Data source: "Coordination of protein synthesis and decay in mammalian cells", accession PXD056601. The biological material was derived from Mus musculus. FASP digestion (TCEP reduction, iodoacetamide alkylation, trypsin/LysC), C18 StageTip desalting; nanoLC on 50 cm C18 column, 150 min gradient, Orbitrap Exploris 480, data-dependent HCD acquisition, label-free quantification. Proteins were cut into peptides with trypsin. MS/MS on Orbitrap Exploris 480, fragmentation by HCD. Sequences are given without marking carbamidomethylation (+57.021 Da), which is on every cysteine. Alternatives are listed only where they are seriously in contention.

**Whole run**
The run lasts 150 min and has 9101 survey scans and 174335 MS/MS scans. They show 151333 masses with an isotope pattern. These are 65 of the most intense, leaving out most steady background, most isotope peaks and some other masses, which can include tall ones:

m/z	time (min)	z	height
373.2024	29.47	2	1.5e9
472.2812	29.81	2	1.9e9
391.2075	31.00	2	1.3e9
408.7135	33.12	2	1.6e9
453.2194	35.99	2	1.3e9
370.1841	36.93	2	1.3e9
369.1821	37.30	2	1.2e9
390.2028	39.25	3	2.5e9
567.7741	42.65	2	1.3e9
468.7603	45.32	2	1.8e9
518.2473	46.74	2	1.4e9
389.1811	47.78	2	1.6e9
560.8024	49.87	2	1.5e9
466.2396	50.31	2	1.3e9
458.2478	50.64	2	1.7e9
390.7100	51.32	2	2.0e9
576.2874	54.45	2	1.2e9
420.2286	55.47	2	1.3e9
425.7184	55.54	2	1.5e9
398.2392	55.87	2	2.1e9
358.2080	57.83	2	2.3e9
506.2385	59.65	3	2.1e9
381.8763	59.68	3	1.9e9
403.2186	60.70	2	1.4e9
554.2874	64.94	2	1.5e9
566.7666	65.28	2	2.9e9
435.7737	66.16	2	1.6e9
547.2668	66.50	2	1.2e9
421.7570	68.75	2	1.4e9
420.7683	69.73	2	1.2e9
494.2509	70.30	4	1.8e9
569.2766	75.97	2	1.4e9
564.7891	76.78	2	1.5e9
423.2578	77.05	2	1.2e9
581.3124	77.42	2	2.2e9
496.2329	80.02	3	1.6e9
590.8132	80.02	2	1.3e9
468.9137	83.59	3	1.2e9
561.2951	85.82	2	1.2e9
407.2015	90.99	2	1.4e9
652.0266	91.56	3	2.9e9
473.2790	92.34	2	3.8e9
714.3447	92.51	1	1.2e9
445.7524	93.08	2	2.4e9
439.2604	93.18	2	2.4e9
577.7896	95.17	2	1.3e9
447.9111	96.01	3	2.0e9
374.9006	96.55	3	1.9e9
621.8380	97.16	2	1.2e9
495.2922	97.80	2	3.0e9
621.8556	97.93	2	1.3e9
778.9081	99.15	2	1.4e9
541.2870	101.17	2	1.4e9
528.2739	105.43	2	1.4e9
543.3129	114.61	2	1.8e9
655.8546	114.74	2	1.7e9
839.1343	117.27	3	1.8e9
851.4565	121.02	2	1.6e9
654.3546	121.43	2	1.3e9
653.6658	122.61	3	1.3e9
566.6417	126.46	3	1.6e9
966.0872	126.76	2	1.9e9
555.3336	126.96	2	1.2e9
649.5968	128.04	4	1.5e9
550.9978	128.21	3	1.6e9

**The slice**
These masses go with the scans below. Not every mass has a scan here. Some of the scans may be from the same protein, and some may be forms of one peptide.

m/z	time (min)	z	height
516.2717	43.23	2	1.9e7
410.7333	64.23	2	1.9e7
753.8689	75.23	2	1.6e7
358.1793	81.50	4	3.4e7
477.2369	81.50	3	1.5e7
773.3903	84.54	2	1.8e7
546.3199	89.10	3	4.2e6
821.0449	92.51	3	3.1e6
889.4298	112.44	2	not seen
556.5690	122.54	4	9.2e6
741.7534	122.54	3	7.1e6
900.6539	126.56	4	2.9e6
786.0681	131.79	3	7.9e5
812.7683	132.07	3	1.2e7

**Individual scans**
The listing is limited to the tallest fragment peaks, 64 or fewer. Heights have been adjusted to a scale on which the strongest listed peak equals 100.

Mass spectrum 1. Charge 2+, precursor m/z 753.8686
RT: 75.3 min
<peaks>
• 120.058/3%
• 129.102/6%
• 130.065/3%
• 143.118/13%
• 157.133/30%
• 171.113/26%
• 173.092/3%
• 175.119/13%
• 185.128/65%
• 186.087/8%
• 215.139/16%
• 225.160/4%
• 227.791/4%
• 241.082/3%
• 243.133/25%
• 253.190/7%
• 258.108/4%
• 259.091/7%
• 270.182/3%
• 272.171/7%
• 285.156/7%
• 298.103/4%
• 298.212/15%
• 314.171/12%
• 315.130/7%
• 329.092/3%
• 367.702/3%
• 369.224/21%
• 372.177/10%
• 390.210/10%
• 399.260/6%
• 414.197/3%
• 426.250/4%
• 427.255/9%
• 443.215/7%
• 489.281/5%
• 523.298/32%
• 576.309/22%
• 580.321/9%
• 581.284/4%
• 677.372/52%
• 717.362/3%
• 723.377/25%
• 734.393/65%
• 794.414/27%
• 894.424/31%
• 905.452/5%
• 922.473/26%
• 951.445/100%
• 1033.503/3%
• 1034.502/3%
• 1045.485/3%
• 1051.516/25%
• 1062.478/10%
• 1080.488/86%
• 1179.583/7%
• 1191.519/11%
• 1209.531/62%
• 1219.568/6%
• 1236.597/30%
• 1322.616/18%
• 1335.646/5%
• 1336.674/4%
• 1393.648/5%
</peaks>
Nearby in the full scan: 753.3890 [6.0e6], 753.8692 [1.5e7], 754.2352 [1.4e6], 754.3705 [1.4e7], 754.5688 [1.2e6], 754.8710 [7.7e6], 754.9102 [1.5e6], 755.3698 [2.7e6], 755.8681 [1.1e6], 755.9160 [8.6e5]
Matched peaks:
157.133 a2+
175.119 y1+
185.128 b2+
215.139 internal LE-CO
241.082 internal EE-H2O
243.133 internal LE
259.091 internal EE
272.171 y2+
298.212 b3+
314.171 internal ALE
367.702 y8++
369.224 y3+
372.177 internal LEE
399.260 a4+
426.250 y4+
427.255 b4+
443.215 internal ALEE
523.298 y5+
580.321 y6+
677.372 y7+
717.362 y8-NH3+
734.393 y8+
894.424 y9+
951.445 y10+
1062.478 y11-H2O+
1080.488 y11+
1191.519 y12-H2O+
1209.531 y12+
1322.616 y13+
1393.648 y14+
Sequences that fit:
1. LALEEGCGPGPGPPR: 99%
Source protein: E3 ubiquitin-protein ligase TRIM47 (Trim47, Q8C0E3)
Looks chimeric with: VAVGQEQAFSVNTR/2 at m/z 753.39, with b2+ 171.113, b3+ 270.182, y3+ 390.210, y4+ 489.281, y5+ 576.309, y6+ 723.377, y7+ 794.414, y8+ 922.473, y9+ 1051.516, y11+ 1236.597

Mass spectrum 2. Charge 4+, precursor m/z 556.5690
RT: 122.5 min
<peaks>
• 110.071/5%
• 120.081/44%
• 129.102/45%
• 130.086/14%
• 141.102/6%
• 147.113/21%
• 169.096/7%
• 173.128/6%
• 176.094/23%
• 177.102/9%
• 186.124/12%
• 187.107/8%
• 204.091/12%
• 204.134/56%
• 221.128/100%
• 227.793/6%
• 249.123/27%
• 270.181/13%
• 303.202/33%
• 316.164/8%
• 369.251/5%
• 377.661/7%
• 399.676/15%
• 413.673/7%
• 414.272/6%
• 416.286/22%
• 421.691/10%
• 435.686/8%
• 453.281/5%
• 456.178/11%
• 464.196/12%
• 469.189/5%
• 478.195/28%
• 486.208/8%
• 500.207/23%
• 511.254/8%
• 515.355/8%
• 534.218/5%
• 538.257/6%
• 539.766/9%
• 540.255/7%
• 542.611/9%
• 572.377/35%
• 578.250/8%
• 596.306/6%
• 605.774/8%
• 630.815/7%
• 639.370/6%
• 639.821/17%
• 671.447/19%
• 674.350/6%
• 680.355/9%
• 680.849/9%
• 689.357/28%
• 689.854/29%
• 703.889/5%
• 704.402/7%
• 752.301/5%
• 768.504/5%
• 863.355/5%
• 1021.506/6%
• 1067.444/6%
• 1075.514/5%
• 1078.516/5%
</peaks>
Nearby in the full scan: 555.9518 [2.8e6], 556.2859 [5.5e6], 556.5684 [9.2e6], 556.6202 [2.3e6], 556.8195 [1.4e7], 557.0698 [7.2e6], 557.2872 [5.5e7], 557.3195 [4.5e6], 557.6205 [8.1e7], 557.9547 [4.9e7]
Matched peaks:
110.071 immonium H
120.081 immonium F
129.102 y1-H2O+
130.086 y1-NH3+
147.113 y1+
414.272 y4+
453.281 y8++
639.370 y12++
703.889 y13++
704.402 b6+
768.504 y7+
Sequences that fit:
1. LKPAFFLESVDAHLQIGPLK: 90%
Source protein: E3 ubiquitin-protein ligase TRIM47 (Trim47, Q8C0E3)

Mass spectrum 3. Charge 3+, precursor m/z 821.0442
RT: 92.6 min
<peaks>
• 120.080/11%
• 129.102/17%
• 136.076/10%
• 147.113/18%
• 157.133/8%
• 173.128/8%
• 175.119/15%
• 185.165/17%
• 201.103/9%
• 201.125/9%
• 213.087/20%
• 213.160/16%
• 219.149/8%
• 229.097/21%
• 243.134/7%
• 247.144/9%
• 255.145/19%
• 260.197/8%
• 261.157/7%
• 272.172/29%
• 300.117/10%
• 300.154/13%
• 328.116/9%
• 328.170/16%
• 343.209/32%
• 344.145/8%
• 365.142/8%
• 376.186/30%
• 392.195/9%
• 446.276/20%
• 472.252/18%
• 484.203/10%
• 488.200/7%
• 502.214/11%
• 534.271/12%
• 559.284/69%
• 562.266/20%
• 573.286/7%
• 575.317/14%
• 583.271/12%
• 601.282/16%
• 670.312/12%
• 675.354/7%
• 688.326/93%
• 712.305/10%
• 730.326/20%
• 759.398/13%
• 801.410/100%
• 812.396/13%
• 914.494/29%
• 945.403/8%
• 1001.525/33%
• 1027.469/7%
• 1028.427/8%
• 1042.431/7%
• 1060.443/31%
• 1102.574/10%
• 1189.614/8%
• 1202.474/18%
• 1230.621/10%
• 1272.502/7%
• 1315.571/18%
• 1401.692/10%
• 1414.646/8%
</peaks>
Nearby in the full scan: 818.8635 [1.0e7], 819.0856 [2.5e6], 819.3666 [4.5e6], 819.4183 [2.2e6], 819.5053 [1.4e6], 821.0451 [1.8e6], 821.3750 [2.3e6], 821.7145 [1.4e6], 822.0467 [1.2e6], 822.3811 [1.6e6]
Matched peaks:
173.128 internal SL-CO
175.119 y1+
201.125 internal SL
213.087 internal DP
243.134 internal LE
255.145 y2-NH3+
272.172 y2+
300.117 internal PDS
328.116 internal DPD
343.209 y3+
344.145 internal EDV
472.252 y4+
484.203 b5-H2O+
488.200 internal PDSTS
502.214 b5+
559.284 y5+
573.286 a6+
583.271 b6-H2O+
601.282 b6+
670.312 y6-H2O+
688.326 y6+
730.326 b7+
801.410 y7+
914.494 y8+
1001.525 y9+
1042.431 b10-H2O+
1060.443 b10+
1102.574 y10+
1189.614 y11+
1401.692 y13+
Sequences that fit:
1. LGSEDVESQDPDSTSLLESEAPR: 99%
Source protein: E3 ubiquitin-protein ligase TRIM47 (Trim47, Q8C0E3)

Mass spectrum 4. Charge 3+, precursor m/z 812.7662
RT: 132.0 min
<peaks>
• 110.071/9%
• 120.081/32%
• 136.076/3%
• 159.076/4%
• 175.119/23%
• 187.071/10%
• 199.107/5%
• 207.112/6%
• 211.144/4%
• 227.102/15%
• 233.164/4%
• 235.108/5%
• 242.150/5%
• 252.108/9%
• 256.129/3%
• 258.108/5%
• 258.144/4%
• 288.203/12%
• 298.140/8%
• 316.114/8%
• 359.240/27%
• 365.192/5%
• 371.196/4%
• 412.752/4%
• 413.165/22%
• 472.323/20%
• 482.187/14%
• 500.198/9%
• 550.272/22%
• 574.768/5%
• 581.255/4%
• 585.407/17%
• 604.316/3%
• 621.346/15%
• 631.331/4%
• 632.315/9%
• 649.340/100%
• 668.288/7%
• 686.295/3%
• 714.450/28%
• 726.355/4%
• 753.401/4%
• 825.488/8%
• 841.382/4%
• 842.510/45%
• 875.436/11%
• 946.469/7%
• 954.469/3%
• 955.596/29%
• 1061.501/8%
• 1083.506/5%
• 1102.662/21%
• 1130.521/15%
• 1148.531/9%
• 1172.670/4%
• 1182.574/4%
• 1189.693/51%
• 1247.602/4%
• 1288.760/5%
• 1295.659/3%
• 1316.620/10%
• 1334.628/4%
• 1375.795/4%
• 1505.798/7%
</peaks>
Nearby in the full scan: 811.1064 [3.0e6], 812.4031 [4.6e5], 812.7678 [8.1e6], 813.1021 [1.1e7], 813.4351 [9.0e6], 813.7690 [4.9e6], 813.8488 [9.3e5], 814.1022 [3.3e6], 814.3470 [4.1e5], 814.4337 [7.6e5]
Matched peaks:
110.071 immonium H
120.081 immonium F
175.119 y1+
199.107 internal PE-CO
207.112 internal SF-CO
227.102 internal PE
235.108 internal SF
242.150 internal LQ
252.108 b2+
258.108 internal QE
288.203 y2+
298.140 internal PEA
359.240 y3+
365.192 b3+
412.752 y7-H2O++
413.165 internal PEAD
472.323 y4+
500.198 internal PEADS
550.272 b5+
574.768 b11++
585.407 y5+
621.346 a6+
631.331 b6-H2O+
632.315 b6-NH3+
649.340 b6+
714.450 y6+
825.488 y7-NH3+
842.510 y7+
875.436 b8+
946.469 b9+
955.596 y8+
1061.501 b10+
1102.662 y9+
1130.521 b11-H2O+
1148.531 b11+
1172.670 y10-NH3+
1189.693 y10+
1247.602 b12+
1288.760 y11+
1316.620 b13-H2O+
1334.628 b13+
1375.795 y12+
Sequences that fit:
1. HNLGQVPEADSVSFLQELLALR: 99%
Source protein: E3 ubiquitin-protein ligase TRIM47 (Trim47, Q8C0E3)
Looks chimeric with: GEELFTGVVPILVELDGDVNGHK/3 at m/z 813.09, with b2+ 187.071, b3+ 316.114, y7+ 726.355, y8+ 841.382, y9+ 954.469, y10+ 1083.506, y11+ 1182.574, y12+ 1295.659, y14+ 1505.798

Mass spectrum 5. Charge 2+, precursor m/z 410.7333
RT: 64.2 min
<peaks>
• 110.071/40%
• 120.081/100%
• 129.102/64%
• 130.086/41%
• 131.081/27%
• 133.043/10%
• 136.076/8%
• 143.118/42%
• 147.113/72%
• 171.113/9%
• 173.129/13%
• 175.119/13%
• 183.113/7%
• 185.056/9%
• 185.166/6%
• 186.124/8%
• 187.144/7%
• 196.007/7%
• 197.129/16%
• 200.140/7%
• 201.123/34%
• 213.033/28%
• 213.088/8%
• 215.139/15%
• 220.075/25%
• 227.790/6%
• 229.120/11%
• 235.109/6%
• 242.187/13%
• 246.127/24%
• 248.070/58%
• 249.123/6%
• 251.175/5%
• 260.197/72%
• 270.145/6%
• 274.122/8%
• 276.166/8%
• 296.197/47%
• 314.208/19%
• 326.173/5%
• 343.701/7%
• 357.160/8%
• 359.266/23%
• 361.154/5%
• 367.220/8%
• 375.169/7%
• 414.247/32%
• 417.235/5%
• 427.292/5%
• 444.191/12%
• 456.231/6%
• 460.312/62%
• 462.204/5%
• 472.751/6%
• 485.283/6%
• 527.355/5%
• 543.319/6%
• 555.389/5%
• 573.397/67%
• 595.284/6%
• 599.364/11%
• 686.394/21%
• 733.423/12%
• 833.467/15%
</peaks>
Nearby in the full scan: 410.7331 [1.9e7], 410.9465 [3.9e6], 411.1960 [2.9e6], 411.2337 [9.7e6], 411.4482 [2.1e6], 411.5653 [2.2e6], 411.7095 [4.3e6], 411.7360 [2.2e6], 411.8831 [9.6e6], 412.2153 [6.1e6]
Matched peaks:
129.102 y1-H2O+
130.086 y1-NH3+
133.043 immonium C(cam)
147.113 y1+
220.075 a2+
242.187 y2-H2O+
248.070 b2+
260.197 y2+
296.197 internal ITV-H2O
314.208 internal ITV
357.160 internal CIT-H2O
359.266 y3+
361.154 b3+
367.220 y6++
375.169 internal CIT
427.292 internal ITVL
444.191 b4-H2O+
460.312 y4+
462.204 b4+
555.389 y5-H2O+
573.397 y5+
733.423 y6+
Sequences that fit:
1. SCITVLK: 99%
Source protein: E3 ubiquitin-protein ligase TRIM47 (Trim47, Q8C0E3)
Looks chimeric with: GIVEFSGKPAAR/3 at m/z 411.23, with b2+ 171.113, y1+ 175.119, y4+ 414.247, y6+ 599.364, y7+ 686.394, y8+ 833.467

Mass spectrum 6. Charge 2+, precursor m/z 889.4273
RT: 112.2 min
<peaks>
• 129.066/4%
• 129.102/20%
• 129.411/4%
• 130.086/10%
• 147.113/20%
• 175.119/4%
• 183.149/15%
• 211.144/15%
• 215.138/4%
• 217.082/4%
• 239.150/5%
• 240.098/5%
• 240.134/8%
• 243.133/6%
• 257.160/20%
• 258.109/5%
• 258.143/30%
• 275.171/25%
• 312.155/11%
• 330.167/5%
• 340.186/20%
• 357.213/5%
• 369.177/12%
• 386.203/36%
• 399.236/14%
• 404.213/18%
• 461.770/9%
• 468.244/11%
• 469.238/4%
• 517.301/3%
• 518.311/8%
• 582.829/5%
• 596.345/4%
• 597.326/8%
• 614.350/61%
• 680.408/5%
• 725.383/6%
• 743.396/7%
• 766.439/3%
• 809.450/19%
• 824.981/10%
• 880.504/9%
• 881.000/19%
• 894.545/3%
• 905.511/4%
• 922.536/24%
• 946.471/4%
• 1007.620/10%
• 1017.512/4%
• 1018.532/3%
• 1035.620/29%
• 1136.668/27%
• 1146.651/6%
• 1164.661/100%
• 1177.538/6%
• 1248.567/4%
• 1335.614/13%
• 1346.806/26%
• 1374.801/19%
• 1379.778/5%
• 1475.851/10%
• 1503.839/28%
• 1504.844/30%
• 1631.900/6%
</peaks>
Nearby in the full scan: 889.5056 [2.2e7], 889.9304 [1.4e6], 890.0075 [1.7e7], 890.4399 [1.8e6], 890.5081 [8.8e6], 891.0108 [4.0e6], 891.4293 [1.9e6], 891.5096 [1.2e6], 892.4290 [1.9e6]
Matched peaks:
175.119 y1+
217.082 b2+
312.155 b3-H2O+
330.167 b3+
399.236 y3-NH3+
946.471 y7+
1017.512 y8+
1177.538 y9+
1248.567 y10+
1335.614 y11+
Sequences that fit:
1. DTLISACASQWEQLR: 90%
Source protein: E3 ubiquitin-protein ligase TRIM47 (Trim47, Q8C0E3)
Looks chimeric with: EIRPALELLEPIEQK/2 at m/z 889.51, with y1+ 147.113, b2+ 243.133, y2+ 275.171, y3+ 404.213, y4+ 517.301, y5+ 614.350, b6+ 680.408, y6+ 743.396, b7+ 809.450, b8+ 922.536, b9+ 1035.620, b10+ 1164.661, b12+ 1374.801, y12+ 1379.778, b13+ 1503.839, b14+ 1631.900

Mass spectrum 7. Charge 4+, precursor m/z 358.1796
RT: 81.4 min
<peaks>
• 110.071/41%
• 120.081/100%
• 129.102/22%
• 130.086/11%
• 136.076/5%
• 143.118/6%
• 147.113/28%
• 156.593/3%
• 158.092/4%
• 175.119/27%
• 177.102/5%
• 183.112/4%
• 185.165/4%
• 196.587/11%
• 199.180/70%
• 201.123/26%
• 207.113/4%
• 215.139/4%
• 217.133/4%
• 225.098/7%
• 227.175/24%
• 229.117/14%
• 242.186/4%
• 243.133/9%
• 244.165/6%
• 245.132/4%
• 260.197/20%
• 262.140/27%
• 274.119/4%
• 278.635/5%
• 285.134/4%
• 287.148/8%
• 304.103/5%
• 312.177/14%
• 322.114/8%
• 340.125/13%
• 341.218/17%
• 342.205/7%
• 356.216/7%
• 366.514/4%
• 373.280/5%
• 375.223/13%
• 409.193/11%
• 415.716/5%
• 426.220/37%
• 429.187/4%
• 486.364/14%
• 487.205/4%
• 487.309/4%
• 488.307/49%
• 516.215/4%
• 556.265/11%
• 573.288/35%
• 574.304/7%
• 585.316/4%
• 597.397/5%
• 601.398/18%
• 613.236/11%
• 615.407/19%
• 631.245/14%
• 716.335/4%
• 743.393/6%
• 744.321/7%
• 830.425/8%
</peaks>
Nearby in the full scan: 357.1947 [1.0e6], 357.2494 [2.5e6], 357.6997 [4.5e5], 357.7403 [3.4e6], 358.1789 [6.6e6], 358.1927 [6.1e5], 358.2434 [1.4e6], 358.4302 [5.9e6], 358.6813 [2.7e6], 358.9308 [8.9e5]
Matched peaks:
110.071 immonium H
120.081 immonium F
156.593 y2++
158.092 y1-NH3+
175.119 y1+
201.123 a2+
225.098 internal SH
229.117 b2+
278.635 y4-NH3++
285.134 internal HF
287.148 y4++
312.177 y2+
322.114 internal DSH-H2O
340.125 internal DSH
409.193 y3-NH3+
415.716 y7++
426.220 y3+
429.187 internal HFSG
556.265 y4-NH3+
573.288 y4+
743.393 y6+
830.425 y7+
Sequences that fit:
1. LDSHFSGLFNHR: 99%
Source protein: E3 ubiquitin-protein ligase TRIM47 (Trim47, Q8C0E3)

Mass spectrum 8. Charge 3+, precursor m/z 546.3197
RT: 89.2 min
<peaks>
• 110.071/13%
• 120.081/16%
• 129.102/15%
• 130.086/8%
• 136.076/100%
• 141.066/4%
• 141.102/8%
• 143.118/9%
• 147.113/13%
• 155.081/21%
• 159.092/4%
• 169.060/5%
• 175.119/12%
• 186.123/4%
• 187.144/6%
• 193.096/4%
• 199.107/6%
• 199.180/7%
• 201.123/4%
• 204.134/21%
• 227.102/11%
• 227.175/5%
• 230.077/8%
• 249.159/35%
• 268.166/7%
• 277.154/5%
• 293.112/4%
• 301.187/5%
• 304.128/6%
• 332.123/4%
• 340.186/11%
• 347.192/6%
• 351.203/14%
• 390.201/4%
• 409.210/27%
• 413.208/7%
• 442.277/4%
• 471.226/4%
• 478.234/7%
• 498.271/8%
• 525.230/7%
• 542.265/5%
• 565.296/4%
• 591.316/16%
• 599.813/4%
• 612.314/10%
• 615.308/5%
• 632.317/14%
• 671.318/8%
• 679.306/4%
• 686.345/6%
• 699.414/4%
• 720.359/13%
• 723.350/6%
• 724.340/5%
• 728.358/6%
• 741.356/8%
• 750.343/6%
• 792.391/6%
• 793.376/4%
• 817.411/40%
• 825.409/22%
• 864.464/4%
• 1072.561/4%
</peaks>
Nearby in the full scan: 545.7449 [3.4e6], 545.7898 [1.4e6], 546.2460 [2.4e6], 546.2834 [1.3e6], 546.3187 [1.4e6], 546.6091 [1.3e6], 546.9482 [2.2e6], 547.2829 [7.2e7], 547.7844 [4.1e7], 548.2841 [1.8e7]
Matched peaks:
110.071 immonium H
175.119 y1+
199.180 a2+
227.175 b2+
599.813 y12++
Sequences that fit:
1. LLIVAGSGGHTTEILR: 60%
2. other: 40%
Source protein: UDP-N-acetylglucosamine transferase subunit ALG14 (Alg14, Q9D081), if the peptide is right
Looks chimeric with: YLPELMAEK/2 at m/z 547.28, with y1+ 147.113, b2+ 277.154, y3+ 347.192, y4+ 478.234, y5+ 591.316, y6+ 720.359, y7+ 817.411

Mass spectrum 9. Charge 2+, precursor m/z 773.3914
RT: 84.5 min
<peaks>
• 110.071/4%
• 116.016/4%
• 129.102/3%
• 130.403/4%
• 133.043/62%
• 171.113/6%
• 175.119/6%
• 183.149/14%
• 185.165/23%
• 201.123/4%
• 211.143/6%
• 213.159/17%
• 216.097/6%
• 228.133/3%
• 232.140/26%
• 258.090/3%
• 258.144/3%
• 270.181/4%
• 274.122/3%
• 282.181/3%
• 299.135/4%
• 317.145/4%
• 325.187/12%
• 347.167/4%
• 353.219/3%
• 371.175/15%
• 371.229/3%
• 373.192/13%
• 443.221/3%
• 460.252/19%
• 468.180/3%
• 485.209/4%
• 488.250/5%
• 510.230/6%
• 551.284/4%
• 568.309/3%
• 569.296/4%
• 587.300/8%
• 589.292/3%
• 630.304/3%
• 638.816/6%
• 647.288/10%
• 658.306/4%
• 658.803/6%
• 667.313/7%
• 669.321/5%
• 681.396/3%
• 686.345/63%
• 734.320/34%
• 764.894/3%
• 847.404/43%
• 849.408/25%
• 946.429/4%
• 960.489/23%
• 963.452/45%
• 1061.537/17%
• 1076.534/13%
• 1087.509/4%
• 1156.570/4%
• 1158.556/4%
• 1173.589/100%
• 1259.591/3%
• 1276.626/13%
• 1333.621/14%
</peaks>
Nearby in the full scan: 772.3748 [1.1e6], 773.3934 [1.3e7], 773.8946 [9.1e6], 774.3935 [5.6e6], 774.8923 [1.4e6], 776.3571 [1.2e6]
Matched peaks:
133.043 immonium C(cam)
175.119 y1+
183.149 internal PI-CO
185.165 a2+
211.143 internal PI
213.159 b2+
228.133 internal IN
258.090 internal CP
274.122 internal LC
325.187 internal PIN
371.175 internal LCP
373.192 b3+
443.221 y4-NH3+
460.252 y4+
488.250 internal PINY
587.300 y10++
589.292 y5+
658.306 y11-H2O++
658.803 y11-NH3++
667.313 y11++
669.321 y6-NH3+
686.345 y6+
849.408 y7+
946.429 y8-NH3+
963.452 y8+
1076.534 y9+
1156.570 y10-NH3+
1173.589 y10+
1333.621 y11+
Sequences that fit:
1. VLCPINYPESPTR: 99%
Source protein: E3 ubiquitin-protein ligase TRIM47 (Trim47, Q8C0E3)

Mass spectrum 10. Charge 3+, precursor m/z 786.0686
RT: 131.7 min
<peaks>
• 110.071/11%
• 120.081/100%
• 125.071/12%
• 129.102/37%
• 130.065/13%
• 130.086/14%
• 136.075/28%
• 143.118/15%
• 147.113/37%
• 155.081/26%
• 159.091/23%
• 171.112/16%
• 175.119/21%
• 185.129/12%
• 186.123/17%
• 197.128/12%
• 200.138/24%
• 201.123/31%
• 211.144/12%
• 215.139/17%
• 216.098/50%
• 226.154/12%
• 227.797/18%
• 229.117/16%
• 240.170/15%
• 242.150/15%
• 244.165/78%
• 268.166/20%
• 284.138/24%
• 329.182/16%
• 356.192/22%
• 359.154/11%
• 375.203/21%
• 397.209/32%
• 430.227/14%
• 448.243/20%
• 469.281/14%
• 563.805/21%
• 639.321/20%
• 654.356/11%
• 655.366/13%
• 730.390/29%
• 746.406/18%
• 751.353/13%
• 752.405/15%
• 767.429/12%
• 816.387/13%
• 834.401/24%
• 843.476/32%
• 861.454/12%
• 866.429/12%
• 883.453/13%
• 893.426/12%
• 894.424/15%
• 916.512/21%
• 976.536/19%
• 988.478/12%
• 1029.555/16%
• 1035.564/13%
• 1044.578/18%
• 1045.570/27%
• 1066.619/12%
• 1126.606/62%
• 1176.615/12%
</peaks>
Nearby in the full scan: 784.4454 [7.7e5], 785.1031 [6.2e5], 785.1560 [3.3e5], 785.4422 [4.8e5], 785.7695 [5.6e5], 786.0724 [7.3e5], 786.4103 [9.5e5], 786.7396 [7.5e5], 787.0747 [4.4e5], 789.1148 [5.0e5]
Matched peaks:
120.081 immonium F
129.102 y1-H2O+
130.086 y1-NH3+
143.118 internal GI-CO
147.113 y1+
155.081 internal PG
159.091 immonium W
171.112 internal GI
197.128 internal LT-H2O
215.139 internal LT
216.098 b2+
226.154 y2-H2O+
242.150 internal QL
244.165 y2+
268.166 internal PGI
284.138 internal PW
329.182 b3+
356.192 internal LNQ
359.154 internal TEQ
375.203 y3+
397.209 internal PGIE
430.227 b4+
563.805 y9++
639.321 internal PWLNQ
730.390 y6+
752.405 internal PWLNQI
816.387 b7-H2O+
834.401 b7+
843.476 y7+
988.478 b9+
1029.555 y8+
1126.606 y9+
Sequences that fit:
1. SQLTEQFPGIEPWLNQIMPK: 99%
Source protein: Malignant T-cell-amplified sequence 2 (Mcts2, Q9CQ21)

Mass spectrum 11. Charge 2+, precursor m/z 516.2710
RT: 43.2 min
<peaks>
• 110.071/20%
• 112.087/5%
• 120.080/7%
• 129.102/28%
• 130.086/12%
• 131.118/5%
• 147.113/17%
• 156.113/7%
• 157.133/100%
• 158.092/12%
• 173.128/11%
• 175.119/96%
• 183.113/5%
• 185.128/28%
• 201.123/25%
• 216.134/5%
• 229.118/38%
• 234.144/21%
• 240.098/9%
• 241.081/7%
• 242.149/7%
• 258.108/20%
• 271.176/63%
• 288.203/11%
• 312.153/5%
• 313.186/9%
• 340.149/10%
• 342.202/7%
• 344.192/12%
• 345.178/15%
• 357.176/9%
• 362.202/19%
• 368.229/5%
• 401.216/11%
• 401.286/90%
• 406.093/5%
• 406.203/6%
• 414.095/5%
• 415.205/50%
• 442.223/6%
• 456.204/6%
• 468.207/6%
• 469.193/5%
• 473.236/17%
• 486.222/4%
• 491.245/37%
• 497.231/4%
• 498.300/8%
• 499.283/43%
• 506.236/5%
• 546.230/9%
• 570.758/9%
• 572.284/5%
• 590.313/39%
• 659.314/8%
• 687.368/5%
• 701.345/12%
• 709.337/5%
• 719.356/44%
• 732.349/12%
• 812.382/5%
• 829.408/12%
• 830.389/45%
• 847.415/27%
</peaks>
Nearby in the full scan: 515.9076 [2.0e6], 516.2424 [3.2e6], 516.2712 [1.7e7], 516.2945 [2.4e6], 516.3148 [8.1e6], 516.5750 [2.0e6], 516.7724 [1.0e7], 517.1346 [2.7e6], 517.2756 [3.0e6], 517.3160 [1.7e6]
Matched peaks:
129.102 y1-H2O+
130.086 y1-NH3+
147.113 y1+
157.133 a2+
185.128 b2+
201.123 internal EV-CO
216.134 y2-H2O+
229.118 internal EV
234.144 y2+
240.098 internal QE-H2O
242.149 internal LQ
258.108 internal QE
313.186 b3+
344.192 y3-H2O+
345.178 y3-NH3+
357.176 internal QEV
362.202 y3+
415.205 y7-H2O++
473.236 y4-H2O+
486.222 internal QEVE
491.245 y4+
590.313 y5+
701.345 y6-H2O+
719.356 y6+
829.408 y7-H2O+
830.389 y7-NH3+
847.415 y7+
Sequences that fit:
1. ALQEVEQSK: 99%
Source protein: E3 ubiquitin-protein ligase TRIM47 (Trim47, Q8C0E3)

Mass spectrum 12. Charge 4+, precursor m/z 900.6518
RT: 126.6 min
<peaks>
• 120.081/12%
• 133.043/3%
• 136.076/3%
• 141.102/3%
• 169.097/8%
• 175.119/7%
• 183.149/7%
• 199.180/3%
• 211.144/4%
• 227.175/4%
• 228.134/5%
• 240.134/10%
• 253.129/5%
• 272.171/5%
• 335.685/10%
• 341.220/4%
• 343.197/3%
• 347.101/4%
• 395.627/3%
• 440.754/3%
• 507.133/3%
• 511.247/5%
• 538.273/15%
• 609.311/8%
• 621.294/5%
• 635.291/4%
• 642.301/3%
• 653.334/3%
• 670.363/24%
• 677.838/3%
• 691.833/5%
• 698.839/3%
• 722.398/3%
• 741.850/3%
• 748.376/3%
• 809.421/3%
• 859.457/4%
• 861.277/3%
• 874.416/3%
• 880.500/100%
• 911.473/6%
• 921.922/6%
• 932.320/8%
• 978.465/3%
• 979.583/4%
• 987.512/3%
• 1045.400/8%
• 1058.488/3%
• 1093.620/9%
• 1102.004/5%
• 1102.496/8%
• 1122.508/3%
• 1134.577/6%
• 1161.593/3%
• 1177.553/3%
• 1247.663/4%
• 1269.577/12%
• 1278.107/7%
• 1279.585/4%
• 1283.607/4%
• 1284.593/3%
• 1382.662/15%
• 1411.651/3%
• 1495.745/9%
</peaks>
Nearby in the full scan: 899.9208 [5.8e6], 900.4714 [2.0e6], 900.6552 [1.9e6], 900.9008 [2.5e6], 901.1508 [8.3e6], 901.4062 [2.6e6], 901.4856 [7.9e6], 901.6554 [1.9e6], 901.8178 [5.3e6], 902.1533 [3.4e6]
Matched peaks:
120.081 immonium F
133.043 a1+
175.119 y1+
240.134 internal PAA
343.197 internal AALS
347.101 b3+
507.133 b4+
538.273 y4+
609.311 y5+
722.398 y6+
741.850 y13++
859.457 y7+
861.277 b8+
921.922 y16++
932.320 b9+
978.465 y17++
1045.400 b10+
1058.488 y18++
1102.004 y19++
1177.553 y10+
1269.577 y23-NH3++
1278.107 y23++
1411.651 y12+
Sequences that fit:
1. CDACPEGAALPAALSCLSCLASFCSAHLAPHER: 99%
Source protein: E3 ubiquitin-protein ligase TRIM47 (Trim47, Q8C0E3)

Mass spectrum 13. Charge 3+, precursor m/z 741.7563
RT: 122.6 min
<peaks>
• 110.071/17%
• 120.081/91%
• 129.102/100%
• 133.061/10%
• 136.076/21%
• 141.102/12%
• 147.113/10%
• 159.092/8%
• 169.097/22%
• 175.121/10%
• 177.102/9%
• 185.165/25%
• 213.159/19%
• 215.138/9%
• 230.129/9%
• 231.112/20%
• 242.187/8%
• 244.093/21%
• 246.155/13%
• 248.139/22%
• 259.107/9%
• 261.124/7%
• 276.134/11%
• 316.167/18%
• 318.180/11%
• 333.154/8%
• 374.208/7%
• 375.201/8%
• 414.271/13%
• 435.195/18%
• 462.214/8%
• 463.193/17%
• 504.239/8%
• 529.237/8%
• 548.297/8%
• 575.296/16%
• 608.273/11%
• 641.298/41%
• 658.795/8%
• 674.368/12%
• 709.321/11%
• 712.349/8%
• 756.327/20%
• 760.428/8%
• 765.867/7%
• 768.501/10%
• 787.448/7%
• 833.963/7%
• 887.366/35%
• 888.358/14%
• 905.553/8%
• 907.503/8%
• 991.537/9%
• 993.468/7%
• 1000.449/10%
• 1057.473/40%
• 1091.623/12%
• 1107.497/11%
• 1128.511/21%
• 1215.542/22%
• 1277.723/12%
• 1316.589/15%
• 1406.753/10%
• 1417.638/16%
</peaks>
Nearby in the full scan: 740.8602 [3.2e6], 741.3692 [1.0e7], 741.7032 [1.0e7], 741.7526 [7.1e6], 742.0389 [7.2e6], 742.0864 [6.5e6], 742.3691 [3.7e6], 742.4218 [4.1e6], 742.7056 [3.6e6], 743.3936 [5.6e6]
The same neutral mass as scan 2, in a different charge state and at about the same time. The peaks in common include scan 2's y1+, y4+ and y7+.
Matched peaks:
110.071 immonium H
120.081 immonium F
129.102 y1-H2O+
147.113 y1+
242.187 b2+
316.167 internal PAF
414.271 y4+
760.428 y14++
768.501 y7+
833.963 y15++
905.553 y8+
907.503 y16++
991.537 y18++
1091.623 y10+
1277.723 y12+
1406.753 y13+
Sequences that fit:
1. LKPAFFLESVDAHLQIGPLK: 99%
Source protein: E3 ubiquitin-protein ligase TRIM47 (Trim47, Q8C0E3)
Looks chimeric with: QFGFIVLTTSAGIMDHEEAR/3 at m/z 741.36, with y1+ 175.121, y2+ 246.155, b2+ 276.134, b3+ 333.154, y3+ 375.201, y4+ 504.239, y5+ 641.298, y6+ 756.327, y7+ 887.366, y8+ 1000.449, y9+ 1057.473, y10+ 1128.511, y11+ 1215.542, y12+ 1316.589, y13+ 1417.638

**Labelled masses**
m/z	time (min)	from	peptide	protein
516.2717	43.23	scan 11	ALQEVEQSK	Trim47
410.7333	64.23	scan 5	SCITVLK	Trim47
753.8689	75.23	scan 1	LALEEGCGPGPGPPR	Trim47
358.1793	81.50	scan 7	LDSHFSGLFNHR	Trim47
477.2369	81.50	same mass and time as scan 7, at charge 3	LDSHFSGLFNHR	Trim47
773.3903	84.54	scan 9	VLCPINYPESPTR	Trim47
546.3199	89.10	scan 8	LLIVAGSGGHTTEILR (uncertain)	Alg14, if the peptide is right
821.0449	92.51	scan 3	LGSEDVESQDPDSTSLLESEAPR	Trim47
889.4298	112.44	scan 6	DTLISACASQWEQLR	Trim47
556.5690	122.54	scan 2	LKPAFFLESVDAHLQIGPLK	Trim47
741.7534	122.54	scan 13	LKPAFFLESVDAHLQIGPLK	Trim47
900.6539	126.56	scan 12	CDACPEGAALPAALSCLSCLASFCSAHLAPHER	Trim47
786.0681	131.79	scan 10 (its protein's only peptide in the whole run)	SQLTEQFPGIEPWLNQIMPK	Mcts2 (rests on one peptide)
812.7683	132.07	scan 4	HNLGQVPEADSVSFLQELLALR	Trim47

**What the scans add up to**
- Scans 1, 2, 3, 4, 5, 6, 7, 9, 11, 12 and 13: 10 peptides of E3 ubiquitin-protein ligase TRIM47 (Trim47, Q8C0E3). These scans cover residues 133-165, 226-234, 323-359, 375-389, 401-423, 455-467, 600-631 and 633-639 of its 641 residues.